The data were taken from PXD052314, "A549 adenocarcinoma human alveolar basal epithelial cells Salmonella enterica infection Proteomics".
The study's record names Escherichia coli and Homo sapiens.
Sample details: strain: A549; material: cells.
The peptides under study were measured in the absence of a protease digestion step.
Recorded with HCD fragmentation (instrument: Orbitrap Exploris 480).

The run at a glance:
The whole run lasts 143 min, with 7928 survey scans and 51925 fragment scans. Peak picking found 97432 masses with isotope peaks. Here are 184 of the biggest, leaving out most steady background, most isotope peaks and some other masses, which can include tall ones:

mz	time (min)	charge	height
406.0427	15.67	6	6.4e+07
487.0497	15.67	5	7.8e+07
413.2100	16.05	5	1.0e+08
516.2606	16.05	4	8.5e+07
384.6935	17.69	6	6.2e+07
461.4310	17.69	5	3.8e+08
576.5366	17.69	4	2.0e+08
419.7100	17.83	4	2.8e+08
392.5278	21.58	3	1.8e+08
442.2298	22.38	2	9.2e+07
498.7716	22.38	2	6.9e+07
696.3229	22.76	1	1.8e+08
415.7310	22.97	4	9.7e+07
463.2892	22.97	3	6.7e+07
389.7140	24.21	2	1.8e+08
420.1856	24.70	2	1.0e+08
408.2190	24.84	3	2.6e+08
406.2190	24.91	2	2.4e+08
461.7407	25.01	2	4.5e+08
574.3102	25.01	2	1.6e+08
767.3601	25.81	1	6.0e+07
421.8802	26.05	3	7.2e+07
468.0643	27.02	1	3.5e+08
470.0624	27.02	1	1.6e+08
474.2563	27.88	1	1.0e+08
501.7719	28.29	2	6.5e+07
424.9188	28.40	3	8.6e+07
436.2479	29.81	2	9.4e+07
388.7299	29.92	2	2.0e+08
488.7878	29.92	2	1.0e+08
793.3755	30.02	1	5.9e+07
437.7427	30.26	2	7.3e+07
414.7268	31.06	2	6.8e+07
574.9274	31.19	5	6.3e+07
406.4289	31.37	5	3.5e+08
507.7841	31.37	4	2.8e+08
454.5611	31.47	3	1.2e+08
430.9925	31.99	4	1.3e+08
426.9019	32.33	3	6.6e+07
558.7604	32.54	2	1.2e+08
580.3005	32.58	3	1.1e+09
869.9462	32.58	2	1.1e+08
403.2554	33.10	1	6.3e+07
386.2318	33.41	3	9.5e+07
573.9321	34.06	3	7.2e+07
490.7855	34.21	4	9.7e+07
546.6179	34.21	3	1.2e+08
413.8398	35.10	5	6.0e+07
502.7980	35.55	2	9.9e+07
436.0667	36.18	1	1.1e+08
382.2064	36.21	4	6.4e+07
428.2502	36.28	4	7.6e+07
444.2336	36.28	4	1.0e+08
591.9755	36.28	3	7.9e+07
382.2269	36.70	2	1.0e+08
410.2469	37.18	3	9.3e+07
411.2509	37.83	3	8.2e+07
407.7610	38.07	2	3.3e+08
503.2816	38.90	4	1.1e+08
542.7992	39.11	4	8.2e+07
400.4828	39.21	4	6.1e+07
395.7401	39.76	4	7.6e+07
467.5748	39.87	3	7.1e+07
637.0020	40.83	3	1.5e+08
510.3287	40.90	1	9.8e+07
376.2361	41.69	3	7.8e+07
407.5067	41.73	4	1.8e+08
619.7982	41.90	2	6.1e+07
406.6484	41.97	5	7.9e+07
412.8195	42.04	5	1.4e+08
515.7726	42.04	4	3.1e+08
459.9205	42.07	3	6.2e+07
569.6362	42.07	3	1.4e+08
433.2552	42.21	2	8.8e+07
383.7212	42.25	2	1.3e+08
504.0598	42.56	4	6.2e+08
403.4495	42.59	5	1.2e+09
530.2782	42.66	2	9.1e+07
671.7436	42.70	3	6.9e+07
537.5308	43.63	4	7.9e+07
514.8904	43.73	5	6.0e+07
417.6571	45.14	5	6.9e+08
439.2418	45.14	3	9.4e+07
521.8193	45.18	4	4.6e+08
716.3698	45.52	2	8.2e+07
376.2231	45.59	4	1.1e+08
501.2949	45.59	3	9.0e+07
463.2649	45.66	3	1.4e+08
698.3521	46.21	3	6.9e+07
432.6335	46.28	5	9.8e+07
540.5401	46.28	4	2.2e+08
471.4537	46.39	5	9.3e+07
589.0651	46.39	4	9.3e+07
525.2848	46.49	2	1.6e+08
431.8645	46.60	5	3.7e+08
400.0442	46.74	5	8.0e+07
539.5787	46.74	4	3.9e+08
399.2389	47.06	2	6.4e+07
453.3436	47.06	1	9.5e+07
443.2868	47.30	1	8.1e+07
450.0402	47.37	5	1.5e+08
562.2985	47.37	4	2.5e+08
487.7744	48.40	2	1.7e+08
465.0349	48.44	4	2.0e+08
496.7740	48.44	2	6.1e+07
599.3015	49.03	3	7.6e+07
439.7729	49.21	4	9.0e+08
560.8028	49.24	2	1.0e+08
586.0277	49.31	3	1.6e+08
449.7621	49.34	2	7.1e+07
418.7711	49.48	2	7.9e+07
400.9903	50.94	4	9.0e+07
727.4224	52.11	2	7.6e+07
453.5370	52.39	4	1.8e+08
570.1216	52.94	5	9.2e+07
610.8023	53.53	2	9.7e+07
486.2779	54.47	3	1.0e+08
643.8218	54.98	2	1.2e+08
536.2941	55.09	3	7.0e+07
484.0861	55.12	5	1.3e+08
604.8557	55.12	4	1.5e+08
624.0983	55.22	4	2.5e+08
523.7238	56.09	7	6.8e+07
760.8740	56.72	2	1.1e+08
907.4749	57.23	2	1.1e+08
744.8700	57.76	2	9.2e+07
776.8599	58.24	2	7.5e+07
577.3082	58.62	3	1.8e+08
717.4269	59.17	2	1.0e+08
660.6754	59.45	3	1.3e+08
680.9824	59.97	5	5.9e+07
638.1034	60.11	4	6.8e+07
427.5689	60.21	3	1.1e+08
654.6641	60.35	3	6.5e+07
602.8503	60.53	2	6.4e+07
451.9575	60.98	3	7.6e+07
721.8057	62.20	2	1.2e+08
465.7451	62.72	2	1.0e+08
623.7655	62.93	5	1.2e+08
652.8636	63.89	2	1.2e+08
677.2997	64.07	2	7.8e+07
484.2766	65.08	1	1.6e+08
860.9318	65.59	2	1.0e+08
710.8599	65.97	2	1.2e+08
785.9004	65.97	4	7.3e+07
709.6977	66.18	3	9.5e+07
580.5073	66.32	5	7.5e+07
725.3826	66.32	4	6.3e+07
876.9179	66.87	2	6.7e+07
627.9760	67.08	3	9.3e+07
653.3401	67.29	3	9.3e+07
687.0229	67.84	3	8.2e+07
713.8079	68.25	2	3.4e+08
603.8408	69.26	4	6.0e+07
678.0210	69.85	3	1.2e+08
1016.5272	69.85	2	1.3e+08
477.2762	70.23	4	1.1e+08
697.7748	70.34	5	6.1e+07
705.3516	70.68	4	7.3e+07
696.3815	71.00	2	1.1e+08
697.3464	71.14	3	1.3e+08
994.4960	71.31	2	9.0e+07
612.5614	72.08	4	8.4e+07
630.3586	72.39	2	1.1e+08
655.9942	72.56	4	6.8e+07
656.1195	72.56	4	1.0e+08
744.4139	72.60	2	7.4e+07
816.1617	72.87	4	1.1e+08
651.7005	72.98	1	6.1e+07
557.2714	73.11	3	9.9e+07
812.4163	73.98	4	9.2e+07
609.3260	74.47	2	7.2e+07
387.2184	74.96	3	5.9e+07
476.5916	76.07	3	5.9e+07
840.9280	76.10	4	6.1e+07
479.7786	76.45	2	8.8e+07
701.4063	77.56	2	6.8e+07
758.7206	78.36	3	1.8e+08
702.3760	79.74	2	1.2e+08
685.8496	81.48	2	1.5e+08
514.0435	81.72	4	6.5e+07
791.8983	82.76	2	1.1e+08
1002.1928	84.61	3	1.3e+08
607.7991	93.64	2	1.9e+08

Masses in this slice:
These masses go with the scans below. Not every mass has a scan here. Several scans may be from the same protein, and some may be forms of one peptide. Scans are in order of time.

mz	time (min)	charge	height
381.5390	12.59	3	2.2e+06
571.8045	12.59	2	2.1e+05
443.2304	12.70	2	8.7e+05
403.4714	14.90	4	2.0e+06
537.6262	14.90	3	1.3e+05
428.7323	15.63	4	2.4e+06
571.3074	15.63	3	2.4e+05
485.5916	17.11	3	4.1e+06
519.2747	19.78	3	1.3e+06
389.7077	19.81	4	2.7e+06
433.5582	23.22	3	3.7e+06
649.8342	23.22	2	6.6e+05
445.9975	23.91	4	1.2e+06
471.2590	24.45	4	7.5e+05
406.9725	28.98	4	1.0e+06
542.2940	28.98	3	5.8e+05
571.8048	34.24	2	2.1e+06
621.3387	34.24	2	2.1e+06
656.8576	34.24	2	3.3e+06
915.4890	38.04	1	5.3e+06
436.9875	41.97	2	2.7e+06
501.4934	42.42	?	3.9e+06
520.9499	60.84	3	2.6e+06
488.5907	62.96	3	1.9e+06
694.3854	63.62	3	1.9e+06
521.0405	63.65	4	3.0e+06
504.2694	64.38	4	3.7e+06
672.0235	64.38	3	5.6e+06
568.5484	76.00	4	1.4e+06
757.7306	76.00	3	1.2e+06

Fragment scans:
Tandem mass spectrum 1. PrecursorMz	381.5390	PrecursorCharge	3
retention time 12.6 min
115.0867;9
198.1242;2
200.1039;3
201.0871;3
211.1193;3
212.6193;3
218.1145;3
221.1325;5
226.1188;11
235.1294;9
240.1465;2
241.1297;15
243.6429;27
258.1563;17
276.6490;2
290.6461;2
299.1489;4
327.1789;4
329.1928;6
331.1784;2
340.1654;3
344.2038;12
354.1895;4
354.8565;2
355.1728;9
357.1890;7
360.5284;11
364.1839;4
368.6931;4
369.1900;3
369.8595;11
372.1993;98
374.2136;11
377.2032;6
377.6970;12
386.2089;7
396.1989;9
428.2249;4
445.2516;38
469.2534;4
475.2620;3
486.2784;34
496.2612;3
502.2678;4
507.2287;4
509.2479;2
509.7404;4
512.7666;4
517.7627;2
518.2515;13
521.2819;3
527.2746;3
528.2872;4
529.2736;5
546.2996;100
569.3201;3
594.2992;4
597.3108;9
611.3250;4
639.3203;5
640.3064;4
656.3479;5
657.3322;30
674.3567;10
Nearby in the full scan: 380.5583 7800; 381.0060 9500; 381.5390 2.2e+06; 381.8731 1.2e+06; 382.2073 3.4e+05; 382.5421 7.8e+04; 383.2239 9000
Annotated peaks: 218.1145 is y2 +QA; 374.2136 is y3 +R; 445.2516 is y4 +A; 546.2996 is y5 +T; 674.3567 is y6 +Q; 386.2089 is y7++ +P; 521.2819 is y9++ +RN; 258.1563 is b2 +TR; 372.1993 is b3 +N; 469.2534 is b4 +P; 235.1294 is b4++; 597.3108 is b5 +Q; 200.1039 is y2-H2O; 201.0871 is y2-NH3; 357.1890 is y3-NH3; 428.2249 is y4-NH3; 528.2872 is y5-H2O; 529.2736 is y5-NH3; 656.3479 is y6-H2O; 657.3322 is y6-NH3; 377.2032 is y7-H2O++; 377.6970 is y7-NH3++; 512.7666 is y9-NH3++; 240.1465 is b2-H2O; 241.1297 is b2-NH3; 354.1895 is b3-H2O; 355.1728 is b3-NH3; 290.6461 is b5-NH3++; 344.2038 is a3; 198.1242 is int PQ-CO; 226.1188 is int PQ; 329.1928 is int TAR; 496.2612 is int RNPQ
Candidate: TRNPQTARQA (0.99)
From: Pyruvate kinase PKM (PKM, P14618)

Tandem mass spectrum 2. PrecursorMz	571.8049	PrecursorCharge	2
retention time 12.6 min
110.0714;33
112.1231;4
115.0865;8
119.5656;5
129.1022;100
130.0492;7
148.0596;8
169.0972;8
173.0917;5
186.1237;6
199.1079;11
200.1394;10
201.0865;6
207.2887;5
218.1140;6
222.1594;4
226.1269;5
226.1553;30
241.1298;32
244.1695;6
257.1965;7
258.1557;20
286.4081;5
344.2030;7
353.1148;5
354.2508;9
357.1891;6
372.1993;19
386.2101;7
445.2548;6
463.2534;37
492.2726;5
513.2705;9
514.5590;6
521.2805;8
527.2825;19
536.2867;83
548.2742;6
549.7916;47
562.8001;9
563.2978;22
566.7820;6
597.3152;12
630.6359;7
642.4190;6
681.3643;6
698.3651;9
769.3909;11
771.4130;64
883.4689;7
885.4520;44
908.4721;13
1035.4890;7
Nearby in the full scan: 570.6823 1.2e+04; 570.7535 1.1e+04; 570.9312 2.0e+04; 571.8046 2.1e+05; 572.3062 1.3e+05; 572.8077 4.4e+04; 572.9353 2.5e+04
The same neutral mass as scan 1, at another charge and at about the same time. The peaks in common include scan 1's b2, b3, b5, y2, y4, y7++ and y9++.
Annotated peaks: 218.1140 is y2 +QA; 445.2548 is y4 +AR; 771.4130 is y7 +PQT; 386.2101 is y7++; 885.4520 is y8 +N; 521.2805 is y9++ +R; 258.1557 is b2 +TR; 372.1993 is b3 +N; 597.3152 is b5 +PQ; 698.3651 is b6 +T; 769.3909 is b7 +A; 463.2534 is b8++ +R; 527.2825 is b9++ +Q; 201.0865 is y2-NH3; 357.1891 is y3-NH3; 241.1298 is b2-NH3; 908.4721 is b8-NH3; 344.2030 is a3; 562.8001 is p-H2O++; 563.2978 is p-NH3++; 173.0917 is int TA
Candidate: TRNPQTARQA (0.99)
From: Pyruvate kinase PKM (PKM, P14618)

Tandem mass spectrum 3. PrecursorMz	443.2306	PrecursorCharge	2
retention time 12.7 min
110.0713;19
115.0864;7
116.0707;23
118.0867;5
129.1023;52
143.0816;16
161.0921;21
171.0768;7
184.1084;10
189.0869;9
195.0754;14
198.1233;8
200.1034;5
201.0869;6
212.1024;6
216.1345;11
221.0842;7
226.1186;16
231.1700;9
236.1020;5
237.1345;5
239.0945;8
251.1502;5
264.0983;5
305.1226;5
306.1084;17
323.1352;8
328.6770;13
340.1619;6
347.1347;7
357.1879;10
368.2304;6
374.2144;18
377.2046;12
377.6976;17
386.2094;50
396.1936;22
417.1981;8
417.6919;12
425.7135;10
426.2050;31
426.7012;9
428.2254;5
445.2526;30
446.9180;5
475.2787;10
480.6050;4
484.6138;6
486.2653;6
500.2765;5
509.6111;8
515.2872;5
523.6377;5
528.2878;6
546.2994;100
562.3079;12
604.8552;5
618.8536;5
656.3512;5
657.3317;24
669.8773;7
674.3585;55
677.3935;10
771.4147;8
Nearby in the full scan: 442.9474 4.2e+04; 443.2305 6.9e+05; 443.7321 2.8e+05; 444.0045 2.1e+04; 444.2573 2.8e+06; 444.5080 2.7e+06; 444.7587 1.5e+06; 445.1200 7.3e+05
Relative to scan 1, the neutral mass is about 257.15 Da lighter. The peaks in common include scan 1's y3, y4, y5, y6 and y7++. Shifted by that mass: that scan's b4 to 212.1024 (b2 here), b5 to 340.1619 (b3 here).
Annotated peaks: 374.2144 is y3 +RQA; 445.2526 is y4 +A; 546.2994 is y5 +T; 674.3585 is y6 +Q; 771.4147 is y7 +P; 386.2094 is y7++; 212.1024 is b2 +NP; 340.1619 is b3 +Q; 200.1034 is y2-H2O; 201.0869 is y2-NH3; 357.1879 is y3-NH3; 428.2254 is y4-NH3; 528.2878 is y5-H2O; 656.3512 is y6-H2O; 657.3317 is y6-NH3; 328.6770 is y6-H2O++; 377.2046 is y7-H2O++; 377.6976 is y7-NH3++; 195.0754 is b2-NH3; 323.1352 is b3-NH3; 184.1084 is a2; 198.1233 is int PQ-CO; 226.1186 is int PQ
Candidate: NPQTARQA (0.99)
From: Pyruvate kinase PKM (PKM, P14618)

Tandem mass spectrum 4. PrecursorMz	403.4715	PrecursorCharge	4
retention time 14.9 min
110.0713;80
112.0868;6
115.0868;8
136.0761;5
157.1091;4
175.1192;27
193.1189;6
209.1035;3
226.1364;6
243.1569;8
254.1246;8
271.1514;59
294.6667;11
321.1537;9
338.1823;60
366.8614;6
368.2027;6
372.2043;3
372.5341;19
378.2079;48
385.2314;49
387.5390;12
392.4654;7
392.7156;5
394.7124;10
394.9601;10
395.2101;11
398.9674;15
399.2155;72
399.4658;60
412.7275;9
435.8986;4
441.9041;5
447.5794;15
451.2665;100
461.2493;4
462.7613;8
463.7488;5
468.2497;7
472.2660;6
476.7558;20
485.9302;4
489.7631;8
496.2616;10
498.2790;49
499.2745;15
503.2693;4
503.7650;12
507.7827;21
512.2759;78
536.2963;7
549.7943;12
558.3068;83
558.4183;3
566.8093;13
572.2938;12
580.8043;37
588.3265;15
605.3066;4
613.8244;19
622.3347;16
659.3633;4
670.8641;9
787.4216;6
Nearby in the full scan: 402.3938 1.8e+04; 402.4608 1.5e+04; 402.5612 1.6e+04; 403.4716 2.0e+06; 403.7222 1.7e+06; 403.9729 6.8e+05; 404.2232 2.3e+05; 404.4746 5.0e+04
Annotated peaks: 175.1192 is y1 +R; 338.1823 is y2 +Y; 451.2665 is y3 +L; 226.1364 is y3++; 588.3265 is y4 +H; 294.6667 is y4++; 659.3633 is y5 +A; 787.4216 is y6 +Q; 472.2660 is y7++ +R; 507.7827 is y8++ +A; 558.3068 is y9++ +T; 622.3347 is y10++ +Q; 670.8641 is y11++ +P; 447.5794 is y11+++; 271.1514 is b2 +RN; 368.2027 is b3 +P; 496.2616 is b4 +Q; 412.7275 is b7++ +TAR; 476.7558 is b8++ +Q; 512.2759 is b9++ +A; 580.8043 is b10++ +H; 387.5390 is b10+++; 157.1091 is y1-H2O; 321.1537 is y2-NH3; 463.7488 is y7-NH3++; 499.2745 is y8-NH3++; 549.7943 is y9-NH3++; 613.8244 is y10-NH3++; 254.1246 is b2-NH3; 503.2693 is b9-H2O++; 503.7650 is b9-NH3++; 572.2938 is b10-NH3++; 243.1569 is a2; 398.9674 is p-H2O++++; 399.2155 is p-NH3++++; 209.1035 is int AH; 110.0713 is immonium H; 112.0868 is immonium R-NH3; 136.0761 is immonium Y; 399.4658 is p-NH3++++ 13C
Candidate: RNPQTARQAHLYR (0.99)
From: Pyruvate kinase PKM (PKM, P14618)

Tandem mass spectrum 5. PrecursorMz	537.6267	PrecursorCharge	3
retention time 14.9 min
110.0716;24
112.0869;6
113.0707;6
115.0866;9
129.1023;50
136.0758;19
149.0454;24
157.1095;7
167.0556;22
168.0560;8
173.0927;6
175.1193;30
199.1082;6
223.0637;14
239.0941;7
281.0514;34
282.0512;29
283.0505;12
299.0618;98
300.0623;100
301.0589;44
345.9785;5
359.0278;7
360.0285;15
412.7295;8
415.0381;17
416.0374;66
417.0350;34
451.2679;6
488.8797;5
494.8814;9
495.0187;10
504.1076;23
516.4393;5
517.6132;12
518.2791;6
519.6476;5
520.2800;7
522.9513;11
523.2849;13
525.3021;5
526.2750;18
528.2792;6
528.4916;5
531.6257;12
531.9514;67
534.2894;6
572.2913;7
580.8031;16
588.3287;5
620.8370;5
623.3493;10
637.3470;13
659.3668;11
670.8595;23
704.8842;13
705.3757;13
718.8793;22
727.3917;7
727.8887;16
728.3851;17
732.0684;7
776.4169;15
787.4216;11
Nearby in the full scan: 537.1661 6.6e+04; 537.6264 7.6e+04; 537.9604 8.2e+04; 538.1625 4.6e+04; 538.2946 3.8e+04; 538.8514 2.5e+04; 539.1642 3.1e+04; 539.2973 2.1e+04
Same neutral mass as scan 4, at another charge and at about the same time. Shared peaks include scan 4's b7++, b10++, y1, y3, y4, y5, y6 and y11++.
Annotated peaks: 175.1193 is y1 +R; 451.2679 is y3 +LY; 588.3287 is y4 +H; 659.3668 is y5 +A; 787.4216 is y6 +Q; 670.8595 is y11++; 727.8887 is y12++ +N; 412.7295 is b7++; 580.8031 is b10++ +QAH; 637.3470 is b11++ +L; 718.8793 is b12++ +Y; 157.1095 is y1-H2O; 572.2913 is b10-NH3++; 531.6257 is p-H2O+++; 531.9514 is p-NH3+++; 110.0716 is immonium H; 112.0869 is immonium R-NH3; 136.0758 is immonium Y; 728.3851 is y12++ 13C
Candidate: RNPQTARQAHLYR (0.99)
From: Pyruvate kinase PKM (PKM, P14618)

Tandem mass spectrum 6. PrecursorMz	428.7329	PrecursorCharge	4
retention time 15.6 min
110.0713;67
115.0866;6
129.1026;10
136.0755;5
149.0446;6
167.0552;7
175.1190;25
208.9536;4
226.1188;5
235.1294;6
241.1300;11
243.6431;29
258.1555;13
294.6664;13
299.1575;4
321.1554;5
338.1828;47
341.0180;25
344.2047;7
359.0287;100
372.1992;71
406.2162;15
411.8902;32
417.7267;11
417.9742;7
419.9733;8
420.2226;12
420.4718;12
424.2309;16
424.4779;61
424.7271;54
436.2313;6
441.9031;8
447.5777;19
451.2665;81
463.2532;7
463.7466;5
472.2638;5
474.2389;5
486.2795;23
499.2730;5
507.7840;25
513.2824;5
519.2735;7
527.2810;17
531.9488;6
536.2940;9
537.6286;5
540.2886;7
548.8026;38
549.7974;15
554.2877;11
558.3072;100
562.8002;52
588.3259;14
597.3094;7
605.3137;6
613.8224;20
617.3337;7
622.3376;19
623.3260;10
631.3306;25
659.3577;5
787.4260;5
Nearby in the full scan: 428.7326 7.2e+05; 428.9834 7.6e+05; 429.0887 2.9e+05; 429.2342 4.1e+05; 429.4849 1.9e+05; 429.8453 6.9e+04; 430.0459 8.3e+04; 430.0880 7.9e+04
Relative to scan 5, this peptide measures about 101.04 Da heavier. Shared peaks include that scan's y1, y3, y4, y5 and y6. Moved by the same mass, divided by the ion's charge: scan 5's b7++ to 463.2532 (b8++ here), b10++ to 631.3306 (b11++ here).
Annotated peaks: 175.1190 is y1 +R; 338.1828 is y2 +Y; 451.2665 is y3 +L; 588.3259 is y4 +H; 294.6664 is y4++; 659.3577 is y5 +A; 787.4260 is y6 +Q; 472.2638 is y7++ +R; 507.7840 is y8++ +A; 558.3072 is y9++ +T; 622.3376 is y10++ +Q; 447.5777 is y11+++ +P; 537.6286 is y13+++ +RN; 258.1555 is b2 +TR; 372.1992 is b3 +N; 235.1294 is b4++ +P; 597.3094 is b5 +Q; 299.1575 is b5++; 463.2532 is b8++ +TAR; 527.2810 is b9++ +Q; 562.8002 is b10++ +A; 631.3306 is b11++ +H; 321.1554 is y2-NH3; 463.7466 is y7-NH3++; 499.2730 is y8-NH3++; 549.7974 is y9-NH3++; 613.8224 is y10-NH3++; 241.1300 is b2-NH3; 554.2877 is b10-NH3++; 344.2047 is a3; 424.2309 is p-H2O++++; 424.4779 is p-NH3++++; 226.1188 is int PQ; 110.0713 is immonium H; 136.0755 is immonium Y; 424.7271 is p-NH3++++ 13C
Candidate: TRNPQTARQAHLYR (0.99)
From: Pyruvate kinase PKM (PKM, P14618)

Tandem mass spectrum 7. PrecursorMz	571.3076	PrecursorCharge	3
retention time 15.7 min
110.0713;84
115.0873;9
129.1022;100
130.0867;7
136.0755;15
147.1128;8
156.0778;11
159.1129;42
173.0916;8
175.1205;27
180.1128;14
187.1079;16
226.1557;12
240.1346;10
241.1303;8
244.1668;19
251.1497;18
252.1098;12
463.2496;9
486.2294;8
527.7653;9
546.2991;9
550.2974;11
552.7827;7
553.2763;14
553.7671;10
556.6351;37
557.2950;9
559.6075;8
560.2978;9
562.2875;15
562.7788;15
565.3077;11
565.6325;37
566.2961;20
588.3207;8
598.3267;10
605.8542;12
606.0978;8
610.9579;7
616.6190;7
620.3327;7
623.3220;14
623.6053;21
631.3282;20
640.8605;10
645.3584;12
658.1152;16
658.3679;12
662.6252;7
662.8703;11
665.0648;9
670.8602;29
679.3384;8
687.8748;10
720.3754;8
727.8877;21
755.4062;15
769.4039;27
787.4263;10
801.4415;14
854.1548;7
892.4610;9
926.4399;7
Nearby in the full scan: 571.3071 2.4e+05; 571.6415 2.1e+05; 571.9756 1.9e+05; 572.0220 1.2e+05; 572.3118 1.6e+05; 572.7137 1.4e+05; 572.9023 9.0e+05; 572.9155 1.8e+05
The same neutral mass as scan 6, at another charge and at about the same time. The peaks in common include scan 6's b8++, b11++, y1, y4 and y6.
Annotated peaks: 175.1205 is y1 +R; 588.3207 is y4 +HLY; 787.4263 is y6 +QA; 670.8602 is y11++; 727.8877 is y12++ +N; 769.4039 is b7; 463.2496 is b8++ +R; 631.3282 is b11++ +QAH; 687.8748 is b12++ +L; 241.1303 is b2-NH3; 565.3077 is p-H2O+++; 565.6325 is p-NH3+++; 110.0713 is immonium H; 136.0755 is immonium Y
Candidate: TRNPQTARQAHLYR (0.99)
From: Pyruvate kinase PKM (PKM, P14618)

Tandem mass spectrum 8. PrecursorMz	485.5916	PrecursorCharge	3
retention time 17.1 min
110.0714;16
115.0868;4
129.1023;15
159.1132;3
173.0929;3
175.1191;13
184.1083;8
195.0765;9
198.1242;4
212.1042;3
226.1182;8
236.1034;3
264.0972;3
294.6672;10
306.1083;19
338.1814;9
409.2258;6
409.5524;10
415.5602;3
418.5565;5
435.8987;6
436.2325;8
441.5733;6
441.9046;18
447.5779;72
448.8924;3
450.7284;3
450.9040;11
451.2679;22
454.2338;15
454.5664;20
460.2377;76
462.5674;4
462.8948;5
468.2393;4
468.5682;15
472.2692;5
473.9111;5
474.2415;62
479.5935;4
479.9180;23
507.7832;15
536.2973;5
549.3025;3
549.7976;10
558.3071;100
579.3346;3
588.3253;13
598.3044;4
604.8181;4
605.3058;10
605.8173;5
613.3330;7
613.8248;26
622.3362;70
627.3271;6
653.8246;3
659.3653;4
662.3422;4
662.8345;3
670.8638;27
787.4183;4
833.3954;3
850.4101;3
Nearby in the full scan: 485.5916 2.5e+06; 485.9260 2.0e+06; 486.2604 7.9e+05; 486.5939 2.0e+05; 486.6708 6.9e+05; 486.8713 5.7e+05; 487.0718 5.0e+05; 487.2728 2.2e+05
Compared with scan 4, this peptide measures about 156.10 Da lighter. The peaks in common include that scan's y5, y6, y7++, y8++, y9++, y10++, y11++ and y11+++. Moved by the same mass: scan 4's b3 to 212.1042 (b2 here).
Annotated peaks: 175.1191 is y1 +R; 338.1814 is y2 +Y; 451.2679 is y3 +L; 588.3253 is y4 +H; 294.6672 is y4++; 659.3653 is y5 +A; 787.4183 is y6 +Q; 472.2692 is y7++ +R; 507.7832 is y8++ +A; 558.3071 is y9++ +T; 622.3362 is y10++ +Q; 670.8638 is y11++ +P; 447.5779 is y11+++; 212.1042 is b2 +NP; 549.3025 is y9-H2O++; 549.7976 is y9-NH3++; 613.3330 is y10-H2O++; 613.8248 is y10-NH3++; 662.3422 is y11-NH3++; 195.0765 is b2-NH3; 850.4101 is b8-NH3; 184.1083 is a2; 479.5935 is p-H2O+++; 479.9180 is p-NH3+++; 173.0929 is int TA; 198.1242 is int PQ-CO; 226.1182 is int PQ; 110.0714 is immonium H
Candidate: NPQTARQAHLYR (0.99)
From: Pyruvate kinase PKM (PKM, P14618)

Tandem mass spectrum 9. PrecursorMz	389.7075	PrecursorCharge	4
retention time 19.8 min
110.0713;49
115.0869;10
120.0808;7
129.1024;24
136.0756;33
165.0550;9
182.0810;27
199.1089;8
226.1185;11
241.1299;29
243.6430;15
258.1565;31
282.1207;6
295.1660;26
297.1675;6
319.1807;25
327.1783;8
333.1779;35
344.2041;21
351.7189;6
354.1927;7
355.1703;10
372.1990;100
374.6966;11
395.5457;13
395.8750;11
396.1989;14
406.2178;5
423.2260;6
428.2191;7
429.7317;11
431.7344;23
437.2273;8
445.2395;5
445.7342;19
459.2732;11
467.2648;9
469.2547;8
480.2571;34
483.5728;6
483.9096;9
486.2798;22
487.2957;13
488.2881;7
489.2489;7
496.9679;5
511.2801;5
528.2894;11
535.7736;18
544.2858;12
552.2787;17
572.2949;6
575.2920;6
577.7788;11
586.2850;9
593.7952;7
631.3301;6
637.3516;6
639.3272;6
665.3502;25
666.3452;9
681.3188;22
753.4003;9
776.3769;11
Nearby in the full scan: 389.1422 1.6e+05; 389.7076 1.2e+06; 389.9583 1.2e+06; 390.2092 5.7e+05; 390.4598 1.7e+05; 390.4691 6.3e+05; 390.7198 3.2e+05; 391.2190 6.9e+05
Compared with scan 6, this peptide measures about 156.10 Da lighter. Recurring here: that scan's b2 and b3. Shifted by that mass, divided by the ion's charge: that scan's y2 to 182.0810 (y1 here), y3 to 295.1660 (y2 here), y8++ to 429.7317 (y7++ here), y9++ to 480.2571 (y8++ here), y10++ to 544.2858 (y9++ here).
Annotated peaks: 182.0810 is y1 +Y; 295.1660 is y2 +L; 429.7317 is y7++; 480.2571 is y8++ +T; 544.2858 is y9++ +Q; 395.5457 is y10+++ +P; 258.1565 is b2 +TR; 372.1990 is b3 +N; 469.2547 is b4 +P; 535.7736 is y9-NH3++; 241.1299 is b2-NH3; 354.1927 is b3-H2O; 355.1703 is b3-NH3; 344.2041 is a3; 226.1185 is int PQ; 110.0713 is immonium H; 136.0756 is immonium Y
Candidate: TRNPQTARQAHLY (0.99)
From: Pyruvate kinase PKM (PKM, P14618)

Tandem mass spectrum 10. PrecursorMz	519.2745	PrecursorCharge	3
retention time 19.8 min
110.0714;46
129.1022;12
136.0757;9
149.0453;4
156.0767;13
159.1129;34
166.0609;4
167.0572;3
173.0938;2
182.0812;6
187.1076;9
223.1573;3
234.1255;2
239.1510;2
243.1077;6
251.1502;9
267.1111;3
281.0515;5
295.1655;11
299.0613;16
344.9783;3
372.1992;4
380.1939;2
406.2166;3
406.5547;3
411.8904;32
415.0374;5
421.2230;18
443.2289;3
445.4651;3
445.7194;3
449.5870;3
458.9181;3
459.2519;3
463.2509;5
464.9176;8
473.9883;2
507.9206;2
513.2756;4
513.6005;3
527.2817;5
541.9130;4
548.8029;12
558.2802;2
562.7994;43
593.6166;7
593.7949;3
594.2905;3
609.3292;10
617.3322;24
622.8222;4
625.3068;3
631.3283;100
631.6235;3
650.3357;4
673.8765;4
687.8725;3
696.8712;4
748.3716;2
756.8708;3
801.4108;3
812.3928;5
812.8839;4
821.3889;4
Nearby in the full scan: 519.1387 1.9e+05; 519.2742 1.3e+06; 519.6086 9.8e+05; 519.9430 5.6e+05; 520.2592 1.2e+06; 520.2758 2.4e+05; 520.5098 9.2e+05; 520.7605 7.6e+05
The same neutral mass as scan 9, at another charge and at about the same time. Recurring here: scan 9's b3, y1 and y2.
Annotated peaks: 182.0812 is y1 +Y; 295.1655 is y2 +L; 372.1992 is b3 +TRN; 463.2509 is b8++; 527.2817 is b9++ +Q; 562.7994 is b10++ +A; 687.8725 is b12++ +HL; 421.2230 is y7-NH3++; 622.8222 is b11-NH3++; 513.2756 is p-H2O+++; 513.6005 is p-NH3+++; 173.0938 is int TA; 223.1573 is int HL-CO; 251.1502 is int HL; 110.0714 is immonium H; 136.0757 is immonium Y
Candidate: TRNPQTARQAHLY (0.99)
From: Pyruvate kinase PKM (PKM, P14618)

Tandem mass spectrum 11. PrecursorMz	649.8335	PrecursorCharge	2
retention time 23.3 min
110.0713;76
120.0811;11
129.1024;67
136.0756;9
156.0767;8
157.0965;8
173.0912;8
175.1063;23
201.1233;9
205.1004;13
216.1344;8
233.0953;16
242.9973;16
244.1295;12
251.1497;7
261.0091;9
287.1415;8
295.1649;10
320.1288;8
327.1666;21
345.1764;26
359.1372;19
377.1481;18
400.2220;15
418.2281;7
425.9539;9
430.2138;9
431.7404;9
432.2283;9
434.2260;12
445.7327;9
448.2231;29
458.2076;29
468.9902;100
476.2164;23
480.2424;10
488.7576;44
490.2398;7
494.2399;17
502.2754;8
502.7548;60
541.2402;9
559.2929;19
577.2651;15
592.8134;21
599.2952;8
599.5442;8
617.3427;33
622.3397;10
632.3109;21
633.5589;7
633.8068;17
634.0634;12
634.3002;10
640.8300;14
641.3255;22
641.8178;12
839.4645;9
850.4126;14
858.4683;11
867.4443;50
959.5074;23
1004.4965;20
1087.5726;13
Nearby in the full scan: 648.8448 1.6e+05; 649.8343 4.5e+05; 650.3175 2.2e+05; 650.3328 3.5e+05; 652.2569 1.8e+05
Relative to scan 8, this peptide measures about 156.10 Da lighter. Moved by the same mass, divided by the ion's charge: scan 8's y3 to 295.1649 (y2 here), y4 to 432.2283 (y3 here), y11++ to 592.8134 (y10++ here).
Annotated peaks: 295.1649 is y2 +LY; 432.2283 is y3 +H; 858.4683 is y7; 959.5074 is y8 +T; 1087.5726 is y9 +Q; 592.8134 is y10++ +P; 867.4443 is b8; 434.2260 is b8++; 1004.4965 is b9 +H; 502.7548 is b9++; 559.2929 is b10++ +L; 494.2399 is b5-H2O; 850.4126 is b8-NH3; 640.8300 is p-H2O++; 641.3255 is p-NH3++; 327.1666 is int PQT; 110.0713 is immonium H; 136.0756 is immonium Y
Candidate: NPQTARQAHLY (0.99)
From: Pyruvate kinase PKM (PKM, P14618)

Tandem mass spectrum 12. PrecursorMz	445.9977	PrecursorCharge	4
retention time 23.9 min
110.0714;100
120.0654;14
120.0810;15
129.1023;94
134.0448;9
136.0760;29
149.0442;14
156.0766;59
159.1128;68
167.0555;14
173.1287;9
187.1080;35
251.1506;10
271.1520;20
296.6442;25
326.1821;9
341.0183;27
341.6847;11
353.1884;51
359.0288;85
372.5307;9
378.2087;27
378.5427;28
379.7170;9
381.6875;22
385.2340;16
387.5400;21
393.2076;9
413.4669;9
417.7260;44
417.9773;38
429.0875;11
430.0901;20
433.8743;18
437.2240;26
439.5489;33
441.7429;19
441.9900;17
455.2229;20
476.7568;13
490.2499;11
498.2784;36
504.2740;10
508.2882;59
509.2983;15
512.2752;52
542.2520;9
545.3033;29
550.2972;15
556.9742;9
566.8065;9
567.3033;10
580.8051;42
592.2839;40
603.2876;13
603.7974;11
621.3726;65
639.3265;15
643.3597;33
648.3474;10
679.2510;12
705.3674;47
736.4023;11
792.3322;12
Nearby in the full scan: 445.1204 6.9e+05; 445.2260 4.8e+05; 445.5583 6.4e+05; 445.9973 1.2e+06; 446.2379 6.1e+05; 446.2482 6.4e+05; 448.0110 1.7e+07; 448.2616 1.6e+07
Relative to scan 4, the neutral mass is about 170.10 Da heavier. The peaks in common include scan 4's b2, b8++, b9++, b10++ and b10+++. Shifted by that mass, divided by the ion's charge: scan 4's y2 to 508.2882 (y4 here), y3 to 621.3726 (y5 here), y4++ to 379.7170 (y6++ here), y9++ to 643.3597 (y11++ here), y11+++ to 504.2740 (y13+++ here).
Annotated peaks: 508.2882 is y4; 621.3726 is y5 +L; 379.7170 is y6++ +H; 643.3597 is y11++; 504.2740 is y13+++ +PQ; 271.1520 is b2 +RN; 476.7568 is b8++; 512.2752 is b9++ +A; 580.8051 is b10++ +H; 387.5400 is b10+++; 441.7429 is p-NH3++++; 110.0714 is immonium H; 136.0760 is immonium Y; 441.9900 is p-NH3++++ 13C
Candidate: RNPQTARQAHLYRGI (0.90)
From: Pyruvate kinase PKM (PKM, P14618)

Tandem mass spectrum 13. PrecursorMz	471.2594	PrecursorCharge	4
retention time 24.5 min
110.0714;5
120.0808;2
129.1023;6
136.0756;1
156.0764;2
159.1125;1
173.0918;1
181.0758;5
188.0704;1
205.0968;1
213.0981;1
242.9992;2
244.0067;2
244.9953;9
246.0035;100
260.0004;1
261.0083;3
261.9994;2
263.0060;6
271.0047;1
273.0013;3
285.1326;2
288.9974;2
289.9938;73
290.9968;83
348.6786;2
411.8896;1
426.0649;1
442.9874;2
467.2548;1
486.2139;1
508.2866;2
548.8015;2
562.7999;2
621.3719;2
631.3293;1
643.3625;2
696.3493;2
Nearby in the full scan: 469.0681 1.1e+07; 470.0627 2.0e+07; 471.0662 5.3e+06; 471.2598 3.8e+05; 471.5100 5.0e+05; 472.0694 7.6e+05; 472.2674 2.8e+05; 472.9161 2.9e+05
Compared with scan 12, this peptide measures about 101.05 Da heavier. Shared peaks include scan 12's y4, y5 and y11++. Shifted by that mass, divided by the ion's charge: that scan's b9++ to 562.7999 (b10++ here), b10++ to 631.3293 (b11++ here).
Annotated peaks: 508.2866 is y4; 621.3719 is y5 +L; 643.3625 is y11++; 562.7999 is b10++; 631.3293 is b11++ +H; 548.8015 is y9-NH3++; 110.0714 is immonium H; 136.0756 is immonium Y
Candidate: TRNPQTARQAHLYRGI (0.90)
From: Pyruvate kinase PKM (PKM, P14618)

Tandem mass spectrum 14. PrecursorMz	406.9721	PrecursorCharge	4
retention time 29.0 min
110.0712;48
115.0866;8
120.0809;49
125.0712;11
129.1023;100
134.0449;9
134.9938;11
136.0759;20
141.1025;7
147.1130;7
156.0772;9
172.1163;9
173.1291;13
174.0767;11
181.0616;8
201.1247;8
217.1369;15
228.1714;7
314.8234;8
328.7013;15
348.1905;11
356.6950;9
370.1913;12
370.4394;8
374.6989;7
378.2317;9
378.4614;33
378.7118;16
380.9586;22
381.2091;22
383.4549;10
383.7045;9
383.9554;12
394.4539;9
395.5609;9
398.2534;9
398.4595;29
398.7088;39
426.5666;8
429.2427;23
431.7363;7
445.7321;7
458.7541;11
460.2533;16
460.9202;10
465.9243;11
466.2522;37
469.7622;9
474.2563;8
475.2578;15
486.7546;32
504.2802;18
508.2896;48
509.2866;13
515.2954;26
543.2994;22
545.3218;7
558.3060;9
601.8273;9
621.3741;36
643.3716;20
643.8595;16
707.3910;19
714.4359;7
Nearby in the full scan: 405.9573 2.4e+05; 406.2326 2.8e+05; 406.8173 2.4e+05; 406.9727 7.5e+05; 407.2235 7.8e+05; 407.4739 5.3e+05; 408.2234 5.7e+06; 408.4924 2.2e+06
Relative to scan 12, the neutral mass is about 156.10 Da lighter. Shared peaks include scan 12's y4, y5 and y13+++. Moved by the same mass, divided by the ion's charge: scan 12's b8++ to 398.7088 (b7++ here).
Annotated peaks: 508.2896 is y4; 621.3741 is y5 +L; 395.5609 is y10+++; 429.2427 is y11+++ +T; 707.3910 is y12++ +Q; 504.2802 is y13+++ +P; 378.4614 is y13++++; 398.7088 is b7++; 110.0712 is immonium H; 136.0759 is immonium Y; 378.7118 is y13++++ 13C
Candidate: NPQTARQAHLYRGI (0.98)
From: Pyruvate kinase PKM (PKM, P14618)

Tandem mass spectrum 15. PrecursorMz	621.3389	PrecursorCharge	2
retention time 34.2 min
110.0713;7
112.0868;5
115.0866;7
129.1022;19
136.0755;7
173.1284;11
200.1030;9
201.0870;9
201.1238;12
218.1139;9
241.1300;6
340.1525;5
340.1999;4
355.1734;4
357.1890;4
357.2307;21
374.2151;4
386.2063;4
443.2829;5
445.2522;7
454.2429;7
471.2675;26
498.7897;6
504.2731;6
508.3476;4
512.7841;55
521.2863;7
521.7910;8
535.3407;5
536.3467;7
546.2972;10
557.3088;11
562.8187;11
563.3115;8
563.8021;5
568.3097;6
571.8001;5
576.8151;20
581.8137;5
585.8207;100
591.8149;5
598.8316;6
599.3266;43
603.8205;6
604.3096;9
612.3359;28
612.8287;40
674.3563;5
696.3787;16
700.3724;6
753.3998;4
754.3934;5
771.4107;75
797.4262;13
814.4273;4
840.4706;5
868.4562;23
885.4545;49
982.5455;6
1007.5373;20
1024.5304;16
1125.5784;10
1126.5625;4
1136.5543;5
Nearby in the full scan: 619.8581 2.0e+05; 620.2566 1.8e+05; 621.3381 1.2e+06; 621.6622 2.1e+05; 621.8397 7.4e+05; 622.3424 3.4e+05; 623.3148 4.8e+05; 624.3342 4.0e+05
Relative to scan 2, the neutral mass is about 99.07 Da heavier. Recurring here: that scan's y2, y4, y7, y7++, y8 and y9++. Shifted by that mass: scan 2's b2 to 357.2307 (b3 here), b3 to 471.2675 (b4 here), b5 to 696.3787 (b6 here), b6 to 797.4262 (b7 here), b7 to 868.4562 (b8 here).
Annotated peaks: 218.1139 is y2 +QA; 374.2151 is y3 +R; 445.2522 is y4 +A; 546.2972 is y5 +T; 674.3563 is y6 +Q; 771.4107 is y7 +P; 386.2063 is y7++; 885.4545 is y8 +N; 521.2863 is y9++ +R; 571.8001 is y10++ +T; 201.1238 is b2 +VT; 357.2307 is b3 +R; 471.2675 is b4 +N; 696.3787 is b6 +PQ; 797.4262 is b7 +T; 868.4562 is b8 +A; 512.7841 is b9++ +R; 576.8151 is b10++ +Q; 200.1030 is y2-H2O; 201.0870 is y2-NH3; 357.1890 is y3-NH3; 753.3998 is y7-H2O; 754.3934 is y7-NH3; 1024.5304 is y9-NH3; 1125.5784 is y10-NH3; 340.1999 is b3-NH3; 454.2429 is b4-NH3; 1007.5373 is b9-NH3; 504.2731 is b9-NH3++; 173.1284 is a2; 840.4706 is a8; 612.3359 is p-H2O++; 612.8287 is p-NH3++; 112.0868 is immonium R-NH3; 521.7910 is y9++ 13C
Candidate: VTRNPQTARQA (0.99)
From: Pyruvate kinase PKM (PKM, P14618)

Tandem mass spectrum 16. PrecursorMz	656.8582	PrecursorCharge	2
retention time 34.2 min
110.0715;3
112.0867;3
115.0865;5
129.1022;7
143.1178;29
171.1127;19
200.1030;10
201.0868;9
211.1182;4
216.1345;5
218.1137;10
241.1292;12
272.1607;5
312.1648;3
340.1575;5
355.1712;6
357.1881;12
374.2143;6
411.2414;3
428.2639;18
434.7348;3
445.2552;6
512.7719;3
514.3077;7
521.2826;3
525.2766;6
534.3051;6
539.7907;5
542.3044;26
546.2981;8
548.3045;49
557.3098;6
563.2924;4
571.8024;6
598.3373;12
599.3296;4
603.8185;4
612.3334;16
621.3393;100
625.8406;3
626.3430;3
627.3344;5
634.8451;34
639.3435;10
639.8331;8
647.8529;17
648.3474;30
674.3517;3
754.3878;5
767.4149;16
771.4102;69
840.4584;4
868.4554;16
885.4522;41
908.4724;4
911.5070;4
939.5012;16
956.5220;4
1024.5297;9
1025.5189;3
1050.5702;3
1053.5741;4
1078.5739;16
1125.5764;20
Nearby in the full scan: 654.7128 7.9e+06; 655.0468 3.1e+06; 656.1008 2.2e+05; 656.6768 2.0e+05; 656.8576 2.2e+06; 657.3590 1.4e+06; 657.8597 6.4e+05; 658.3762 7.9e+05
Relative to scan 15, this peptide measures about 71.04 Da heavier. Shared peaks include that scan's y3, y4, y5, y6, y7, y8, y9++ and y10++. Moved by the same mass: that scan's b2 to 272.1607 (b3 here), b3 to 428.2639 (b4 here), b4 to 542.3044 (b5 here), b6 to 767.4149 (b7 here), b7 to 868.4554 (b8 here).
Annotated peaks: 218.1137 is y2 +QA; 374.2143 is y3 +R; 445.2552 is y4 +A; 546.2981 is y5 +T; 674.3517 is y6 +Q; 771.4102 is y7 +P; 885.4522 is y8 +N; 521.2826 is y9++ +R; 571.8024 is y10++ +T; 621.3393 is y11++ +V; 171.1127 is b2 +AV; 272.1607 is b3 +T; 428.2639 is b4 +R; 542.3044 is b5 +N; 767.4149 is b7 +PQ; 868.4554 is b8 +T; 434.7348 is b8++; 939.5012 is b9 +A; 548.3045 is b10++ +R; 612.3334 is b11++ +Q; 200.1030 is y2-H2O; 201.0868 is y2-NH3; 357.1881 is y3-NH3; 754.3878 is y7-NH3; 1024.5297 is y9-NH3; 512.7719 is y9-NH3++; 1125.5764 is y10-NH3; 563.2924 is y10-NH3++; 525.2766 is b5-NH3; 1078.5739 is b10-NH3; 539.7907 is b10-NH3++; 603.8185 is b11-NH3++; 143.1178 is a2; 514.3077 is a5; 911.5070 is a9; 647.8529 is p-H2O++; 648.3474 is p-NH3++; 112.0867 is immonium R-NH3
Candidate: AVTRNPQTARQA (0.99)
From: Pyruvate kinase PKM (PKM, P14618)

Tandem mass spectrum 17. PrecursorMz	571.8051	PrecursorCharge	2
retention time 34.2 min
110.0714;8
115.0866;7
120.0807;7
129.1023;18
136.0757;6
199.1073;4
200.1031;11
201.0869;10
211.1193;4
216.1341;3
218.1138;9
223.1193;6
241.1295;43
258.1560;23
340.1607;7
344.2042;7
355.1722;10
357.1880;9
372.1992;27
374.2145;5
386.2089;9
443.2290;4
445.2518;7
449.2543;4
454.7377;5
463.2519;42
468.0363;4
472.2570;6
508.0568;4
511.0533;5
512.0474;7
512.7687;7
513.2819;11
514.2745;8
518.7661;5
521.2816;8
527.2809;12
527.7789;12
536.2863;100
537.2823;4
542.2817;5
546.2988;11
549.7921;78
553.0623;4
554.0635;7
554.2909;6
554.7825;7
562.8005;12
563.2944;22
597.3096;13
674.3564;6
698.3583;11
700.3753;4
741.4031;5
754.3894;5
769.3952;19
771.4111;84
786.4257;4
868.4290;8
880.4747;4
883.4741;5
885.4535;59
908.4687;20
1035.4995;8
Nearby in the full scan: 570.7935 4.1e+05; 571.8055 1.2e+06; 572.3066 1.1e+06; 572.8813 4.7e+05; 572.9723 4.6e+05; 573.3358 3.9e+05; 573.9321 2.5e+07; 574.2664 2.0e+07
Same precursor as scan 2, but 22 min later. Recurring here: scan 2's b8++, b9++, y2, y4, y7, y7++, y8 and y9++.
Annotated peaks: 218.1138 is y2 +QA; 374.2145 is y3 +R; 445.2518 is y4 +A; 546.2988 is y5 +T; 674.3564 is y6 +Q; 771.4111 is y7 +P; 386.2089 is y7++; 885.4535 is y8 +N; 443.2290 is y8++; 521.2816 is y9++ +R; 258.1560 is b2 +TR; 372.1992 is b3 +N; 597.3096 is b5 +PQ; 698.3583 is b6 +T; 769.3952 is b7 +A; 463.2519 is b8++ +R; 527.2809 is b9++ +Q; 200.1031 is y2-H2O; 201.0869 is y2-NH3; 357.1880 is y3-NH3; 754.3894 is y7-NH3; 868.4290 is y8-NH3; 512.7687 is y9-NH3++; 241.1295 is b2-NH3; 355.1722 is b3-NH3; 908.4687 is b8-NH3; 454.7377 is b8-NH3++; 518.7661 is b9-NH3++; 344.2042 is a3; 741.4031 is a7; 562.8005 is p-H2O++; 563.2944 is p-NH3++; 340.1607 is int NPQ; 527.7789 is b9++ 13C
Candidate: TRNPQTARQA (0.99)
From: Pyruvate kinase PKM (PKM, P14618)

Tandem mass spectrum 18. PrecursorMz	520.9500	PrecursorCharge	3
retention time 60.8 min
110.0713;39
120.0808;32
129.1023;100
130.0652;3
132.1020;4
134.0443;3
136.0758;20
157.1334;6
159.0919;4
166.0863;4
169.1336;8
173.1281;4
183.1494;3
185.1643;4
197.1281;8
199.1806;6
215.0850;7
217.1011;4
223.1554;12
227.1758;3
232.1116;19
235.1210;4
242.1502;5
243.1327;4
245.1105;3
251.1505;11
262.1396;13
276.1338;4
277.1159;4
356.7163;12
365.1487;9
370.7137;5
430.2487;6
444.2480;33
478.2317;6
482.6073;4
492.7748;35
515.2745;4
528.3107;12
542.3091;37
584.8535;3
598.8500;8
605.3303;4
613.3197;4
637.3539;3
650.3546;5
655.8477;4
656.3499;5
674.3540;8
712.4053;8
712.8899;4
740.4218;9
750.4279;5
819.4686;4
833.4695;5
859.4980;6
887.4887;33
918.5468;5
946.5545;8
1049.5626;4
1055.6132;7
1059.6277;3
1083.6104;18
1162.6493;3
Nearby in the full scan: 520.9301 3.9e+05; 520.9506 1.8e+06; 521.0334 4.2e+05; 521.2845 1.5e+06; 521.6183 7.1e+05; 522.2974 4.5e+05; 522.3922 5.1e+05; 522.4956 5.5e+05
Annotated peaks: 134.0443 is y1 +D; 262.1396 is y2 +K; 365.1487 is y3 +C; 478.2317 is y4 +L; 674.3540 is y6 +PV; 655.8477 is y11++; 251.1505 is b2 +HL; 740.4218 is b6; 370.7137 is b6++; 887.4887 is b7 +F; 444.2480 is b7++; 492.7748 is b8++ +P; 1083.6104 is b9 +V; 542.3091 is b9++; 598.8500 is b10++ +L; 650.3546 is b11++ +C; 245.1105 is y2-NH3; 656.3499 is y6-H2O; 223.1554 is a2; 859.4980 is a7; 1055.6132 is a9; 515.2745 is p-NH3+++; 169.1336 is int PV-CO; 197.1281 is int PV; 217.1011 is int LC; 232.1116 is int CK; 110.0713 is immonium H; 120.0808 is immonium F; 136.0758 is immonium Y
Candidate: HLYRGIFPVLCKD (0.99)
From: Pyruvate kinase PKM (PKM, P14618)

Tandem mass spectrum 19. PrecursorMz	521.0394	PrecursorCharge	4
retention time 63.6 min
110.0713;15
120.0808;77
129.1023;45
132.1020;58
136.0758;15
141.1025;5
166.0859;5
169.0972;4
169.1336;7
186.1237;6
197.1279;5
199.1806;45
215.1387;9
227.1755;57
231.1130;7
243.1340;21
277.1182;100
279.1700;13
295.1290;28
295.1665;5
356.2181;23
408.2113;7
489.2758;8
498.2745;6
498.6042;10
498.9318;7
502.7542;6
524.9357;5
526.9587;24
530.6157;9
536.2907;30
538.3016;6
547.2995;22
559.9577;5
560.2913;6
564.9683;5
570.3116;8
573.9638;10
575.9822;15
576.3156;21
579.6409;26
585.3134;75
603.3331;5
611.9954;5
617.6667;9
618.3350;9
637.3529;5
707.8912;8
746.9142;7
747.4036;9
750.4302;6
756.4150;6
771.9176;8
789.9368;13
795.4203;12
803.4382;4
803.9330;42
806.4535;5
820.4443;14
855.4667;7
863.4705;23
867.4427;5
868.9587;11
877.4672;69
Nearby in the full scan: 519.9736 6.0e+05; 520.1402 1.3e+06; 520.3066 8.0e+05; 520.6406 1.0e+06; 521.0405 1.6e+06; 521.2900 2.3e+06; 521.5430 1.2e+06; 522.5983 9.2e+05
Annotated peaks: 132.1020 is y1 +L; 867.4427 is b8; 502.7542 is b9++ +H; 803.9330 is b14++; 536.2907 is b14+++; 877.4672 is b15++ +F; 585.3134 is b15+++; 617.6667 is b16+++ +P; 795.4203 is b14-NH3++; 868.9587 is b15-NH3++; 570.3116 is int HLYR; 110.0713 is immonium H; 120.0808 is immonium F; 136.0758 is immonium Y
Candidate: NPQTARQAHLYRGIFPVL (0.90)
From: Pyruvate kinase PKM (PKM, P14618)

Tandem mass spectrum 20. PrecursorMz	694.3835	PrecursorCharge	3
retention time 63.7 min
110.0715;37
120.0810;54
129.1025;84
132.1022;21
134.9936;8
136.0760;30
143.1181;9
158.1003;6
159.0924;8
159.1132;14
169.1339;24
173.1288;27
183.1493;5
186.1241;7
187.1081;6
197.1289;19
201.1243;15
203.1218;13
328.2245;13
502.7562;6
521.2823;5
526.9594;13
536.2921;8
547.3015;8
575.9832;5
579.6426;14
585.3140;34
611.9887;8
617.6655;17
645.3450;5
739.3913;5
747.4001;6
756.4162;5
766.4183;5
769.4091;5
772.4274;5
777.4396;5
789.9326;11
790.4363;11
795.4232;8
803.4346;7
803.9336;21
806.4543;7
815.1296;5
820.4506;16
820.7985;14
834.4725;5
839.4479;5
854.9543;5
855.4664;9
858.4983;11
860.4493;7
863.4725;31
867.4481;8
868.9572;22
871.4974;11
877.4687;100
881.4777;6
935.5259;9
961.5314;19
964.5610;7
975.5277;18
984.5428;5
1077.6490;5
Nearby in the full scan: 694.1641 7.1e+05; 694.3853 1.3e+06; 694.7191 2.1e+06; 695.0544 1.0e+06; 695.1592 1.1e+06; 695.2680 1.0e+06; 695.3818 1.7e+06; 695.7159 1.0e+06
The same neutral mass as scan 19, at another charge and at about the same time. Recurring here: scan 19's b8, b9++, b14++, b15++ and y1.
Annotated peaks: 132.1022 is y1 +L; 328.2245 is y3 +PV; 964.5610 is y8; 1077.6490 is y9 +L; 871.4974 is y15++; 935.5259 is y16++ +Q; 867.4481 is b8; 502.7562 is b9++ +H; 747.4001 is b13++; 803.9336 is b14++ +I; 877.4687 is b15++ +F; 975.5277 is b17++ +PV; 795.4232 is b14-NH3++; 868.9572 is b15-NH3++; 839.4479 is a8; 110.0715 is immonium H; 120.0810 is immonium F; 136.0760 is immonium Y
Candidate: NPQTARQAHLYRGIFPVL (0.99)
From: Pyruvate kinase PKM (PKM, P14618)

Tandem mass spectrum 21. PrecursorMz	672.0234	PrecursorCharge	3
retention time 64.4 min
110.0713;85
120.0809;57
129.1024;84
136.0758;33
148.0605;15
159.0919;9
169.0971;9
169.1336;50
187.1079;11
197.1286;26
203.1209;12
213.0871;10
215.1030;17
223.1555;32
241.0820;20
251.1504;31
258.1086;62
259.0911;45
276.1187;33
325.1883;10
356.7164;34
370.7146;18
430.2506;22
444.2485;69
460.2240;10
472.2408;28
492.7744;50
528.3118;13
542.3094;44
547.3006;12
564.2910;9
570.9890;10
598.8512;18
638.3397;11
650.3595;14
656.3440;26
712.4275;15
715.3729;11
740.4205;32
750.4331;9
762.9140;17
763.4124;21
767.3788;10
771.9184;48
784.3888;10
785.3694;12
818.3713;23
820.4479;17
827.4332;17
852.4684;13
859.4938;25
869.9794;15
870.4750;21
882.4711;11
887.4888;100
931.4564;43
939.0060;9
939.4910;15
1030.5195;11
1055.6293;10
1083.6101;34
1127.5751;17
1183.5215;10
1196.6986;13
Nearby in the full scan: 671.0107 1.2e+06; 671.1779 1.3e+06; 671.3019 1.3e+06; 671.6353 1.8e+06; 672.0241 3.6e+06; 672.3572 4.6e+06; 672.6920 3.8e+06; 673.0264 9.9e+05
Relative to scan 18, this peptide measures about 453.22 Da heavier. The peaks in common include scan 18's b6++, b7, b7++, b8++, b9, b9++, b10++ and b11++. Shifted by that mass: scan 18's y3 to 818.3713 (y7 here), y4 to 931.4564 (y8 here), y6 to 1127.5751 (y10 here).
Annotated peaks: 148.0605 is y1 +E; 276.1187 is y2 +Q; 472.2408 is y4 +PV; 818.3713 is y7 +CKD; 931.4564 is y8 +L; 1030.5195 is y9 +V; 1127.5751 is y10 +P; 564.2910 is y10++; 939.0060 is y16++; 251.1504 is b2 +HL; 740.4205 is b6; 370.7146 is b6++; 887.4888 is b7 +F; 444.2485 is b7++; 492.7744 is b8++ +P; 1083.6101 is b9 +V; 542.3094 is b9++; 1196.6986 is b10 +L; 598.8512 is b10++; 650.3595 is b11++ +C; 771.9184 is b13++ +KD; 820.4479 is b14++ +P; 869.9794 is b15++ +V; 258.1086 is y2-H2O; 259.0911 is y2-NH3; 762.9140 is b13-H2O++; 223.1555 is a2; 712.4275 is a6; 859.4938 is a7; 169.1336 is int PV-CO; 197.1286 is int PV; 213.0871 is int DP; 325.1883 is int PVQ; 460.2240 is int LCKD; 656.3440 is int PVLCKD; 110.0713 is immonium H; 120.0809 is immonium F; 136.0758 is immonium Y; 763.4124 is b13-H2O++ 13C; 870.4750 is b15++ 13C
Candidate: HLYRGIFPVLCKDPVQE (0.99)
From: Pyruvate kinase PKM (PKM, P14618)

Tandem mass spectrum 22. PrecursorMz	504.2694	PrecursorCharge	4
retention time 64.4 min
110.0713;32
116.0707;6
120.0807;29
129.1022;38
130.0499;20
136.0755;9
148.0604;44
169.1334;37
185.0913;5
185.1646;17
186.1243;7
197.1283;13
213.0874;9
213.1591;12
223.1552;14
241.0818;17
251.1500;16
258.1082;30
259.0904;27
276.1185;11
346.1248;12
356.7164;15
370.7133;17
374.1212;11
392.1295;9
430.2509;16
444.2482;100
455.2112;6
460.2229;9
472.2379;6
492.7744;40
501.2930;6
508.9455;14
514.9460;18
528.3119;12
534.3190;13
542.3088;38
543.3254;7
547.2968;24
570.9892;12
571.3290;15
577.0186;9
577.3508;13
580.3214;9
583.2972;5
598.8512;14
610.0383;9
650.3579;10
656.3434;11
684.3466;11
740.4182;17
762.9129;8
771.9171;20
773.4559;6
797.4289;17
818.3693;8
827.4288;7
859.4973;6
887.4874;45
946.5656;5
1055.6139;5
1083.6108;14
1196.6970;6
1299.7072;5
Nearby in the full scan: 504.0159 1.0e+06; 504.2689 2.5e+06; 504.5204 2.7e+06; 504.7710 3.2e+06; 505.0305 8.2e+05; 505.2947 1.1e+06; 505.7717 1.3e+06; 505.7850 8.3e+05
The same neutral mass as scan 21, at another charge and at about the same time. The peaks in common include scan 21's b10, b10++, b11++, b13++, y1, y2, y4 and y7.
Annotated peaks: 148.0604 is y1 +E; 276.1185 is y2 +Q; 472.2379 is y4 +PV; 818.3693 is y7 +CKD; 251.1500 is b2 +HL; 740.4182 is b6; 370.7133 is b6++; 887.4874 is b7 +F; 444.2482 is b7++; 492.7744 is b8++ +P; 1083.6108 is b9 +V; 542.3088 is b9++; 1196.6970 is b10 +L; 598.8512 is b10++; 1299.7072 is b11 +C; 650.3579 is b11++; 771.9171 is b13++ +KD; 514.9460 is b13+++; 547.2968 is b14+++ +P; 580.3214 is b15+++ +V; 130.0499 is y1-H2O; 258.1082 is y2-H2O; 259.0904 is y2-NH3; 455.2112 is y4-NH3; 762.9129 is b13-H2O++; 223.1552 is a2; 859.4973 is a7; 1055.6139 is a9; 169.1334 is int PV-CO; 185.0913 is int DP-CO; 185.1646 is int VL-CO; 197.1283 is int PV; 213.0874 is int DP; 213.1591 is int VL; 460.2229 is int LCKD; 656.3434 is int PVLCKD; 110.0713 is immonium H; 120.0807 is immonium F; 136.0755 is immonium Y
Candidate: HLYRGIFPVLCKDPVQE (0.99)
From: Pyruvate kinase PKM (PKM, P14618)

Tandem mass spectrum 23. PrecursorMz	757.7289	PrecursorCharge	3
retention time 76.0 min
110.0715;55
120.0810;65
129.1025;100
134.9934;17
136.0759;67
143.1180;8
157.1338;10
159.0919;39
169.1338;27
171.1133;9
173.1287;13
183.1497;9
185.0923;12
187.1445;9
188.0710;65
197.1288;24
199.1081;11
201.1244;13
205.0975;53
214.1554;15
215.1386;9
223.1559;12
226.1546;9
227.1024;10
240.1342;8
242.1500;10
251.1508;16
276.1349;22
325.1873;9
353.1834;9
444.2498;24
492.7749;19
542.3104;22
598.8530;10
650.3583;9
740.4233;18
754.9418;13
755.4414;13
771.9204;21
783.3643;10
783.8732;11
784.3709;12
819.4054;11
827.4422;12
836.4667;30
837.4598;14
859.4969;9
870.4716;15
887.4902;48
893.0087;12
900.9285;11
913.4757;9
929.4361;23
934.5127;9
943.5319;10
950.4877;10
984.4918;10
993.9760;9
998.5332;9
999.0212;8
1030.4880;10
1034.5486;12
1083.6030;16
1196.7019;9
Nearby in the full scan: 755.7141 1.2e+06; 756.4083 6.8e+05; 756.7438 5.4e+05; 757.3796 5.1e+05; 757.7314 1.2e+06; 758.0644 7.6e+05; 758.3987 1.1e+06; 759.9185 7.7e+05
Against scan 22, this peptide measures about 257.12 Da heavier. The peaks in common include that scan's b7++, b8++, b9, b9++, b10, b10++, b11++ and b13++.
Annotated peaks: 205.0975 is y1 +W; 276.1349 is y2 +A; 251.1508 is b2 +HL; 740.4233 is b6; 887.4902 is b7 +F; 444.2498 is b7++; 492.7749 is b8++ +P; 1083.6030 is b9 +V; 542.3104 is b9++; 1196.7019 is b10 +L; 598.8530 is b10++; 650.3583 is b11++ +C; 771.9204 is b13++ +KD; 998.5332 is b17++; 870.4716 is b7-NH3; 223.1559 is a2; 859.4969 is a7; 143.1180 is int GI-CO; 169.1338 is int PV-CO; 171.1133 is int GI; 197.1288 is int PV; 325.1873 is int PVQ; 110.0715 is immonium H; 120.0810 is immonium F; 136.0759 is immonium Y; 159.0919 is immonium W
Candidate: HLYRGIFPVLCKDPVQEAW (0.99)
From: Pyruvate kinase PKM (PKM, P14618)

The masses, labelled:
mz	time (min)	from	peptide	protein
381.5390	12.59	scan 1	TRNPQTARQA	PKM
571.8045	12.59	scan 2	TRNPQTARQA	PKM
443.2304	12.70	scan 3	NPQTARQA	PKM
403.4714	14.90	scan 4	RNPQTARQAHLYR	PKM
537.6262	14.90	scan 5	RNPQTARQAHLYR	PKM
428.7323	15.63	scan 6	TRNPQTARQAHLYR	PKM
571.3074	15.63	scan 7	TRNPQTARQAHLYR	PKM
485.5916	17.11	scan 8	NPQTARQAHLYR	PKM
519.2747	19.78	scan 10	TRNPQTARQAHLY	PKM
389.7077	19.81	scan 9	TRNPQTARQAHLY	PKM
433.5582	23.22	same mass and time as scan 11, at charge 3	NPQTARQAHLY	PKM
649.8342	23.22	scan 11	NPQTARQAHLY	PKM
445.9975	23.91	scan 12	RNPQTARQAHLYRGI	PKM
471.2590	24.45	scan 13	TRNPQTARQAHLYRGI	PKM
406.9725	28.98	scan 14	NPQTARQAHLYRGI	PKM
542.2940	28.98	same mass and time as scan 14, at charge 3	NPQTARQAHLYRGI	PKM
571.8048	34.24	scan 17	TRNPQTARQA	PKM
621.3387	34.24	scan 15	VTRNPQTARQA	PKM
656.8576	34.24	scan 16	AVTRNPQTARQA	PKM
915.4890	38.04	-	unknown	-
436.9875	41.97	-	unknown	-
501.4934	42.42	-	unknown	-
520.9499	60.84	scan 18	HLYRGIFPVLCKD	PKM
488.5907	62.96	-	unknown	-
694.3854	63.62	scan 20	NPQTARQAHLYRGIFPVL	PKM
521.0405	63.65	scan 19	NPQTARQAHLYRGIFPVL	PKM
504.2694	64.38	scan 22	HLYRGIFPVLCKDPVQE	PKM
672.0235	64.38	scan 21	HLYRGIFPVLCKDPVQE	PKM
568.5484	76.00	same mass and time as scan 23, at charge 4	HLYRGIFPVLCKDPVQEAW	PKM
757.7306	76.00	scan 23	HLYRGIFPVLCKDPVQEAW	PKM

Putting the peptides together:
- Scans 1, 2, 3, 4, 5, 6, 7, 8, 9, 10, 11, 12, 13, 14, 15, 16, 17, 18, 19, 20, 21, 22 and 23: 16 peptides of Pyruvate kinase PKM (PKM, P14618). These scans cover residues 452-482 of its 531 residues.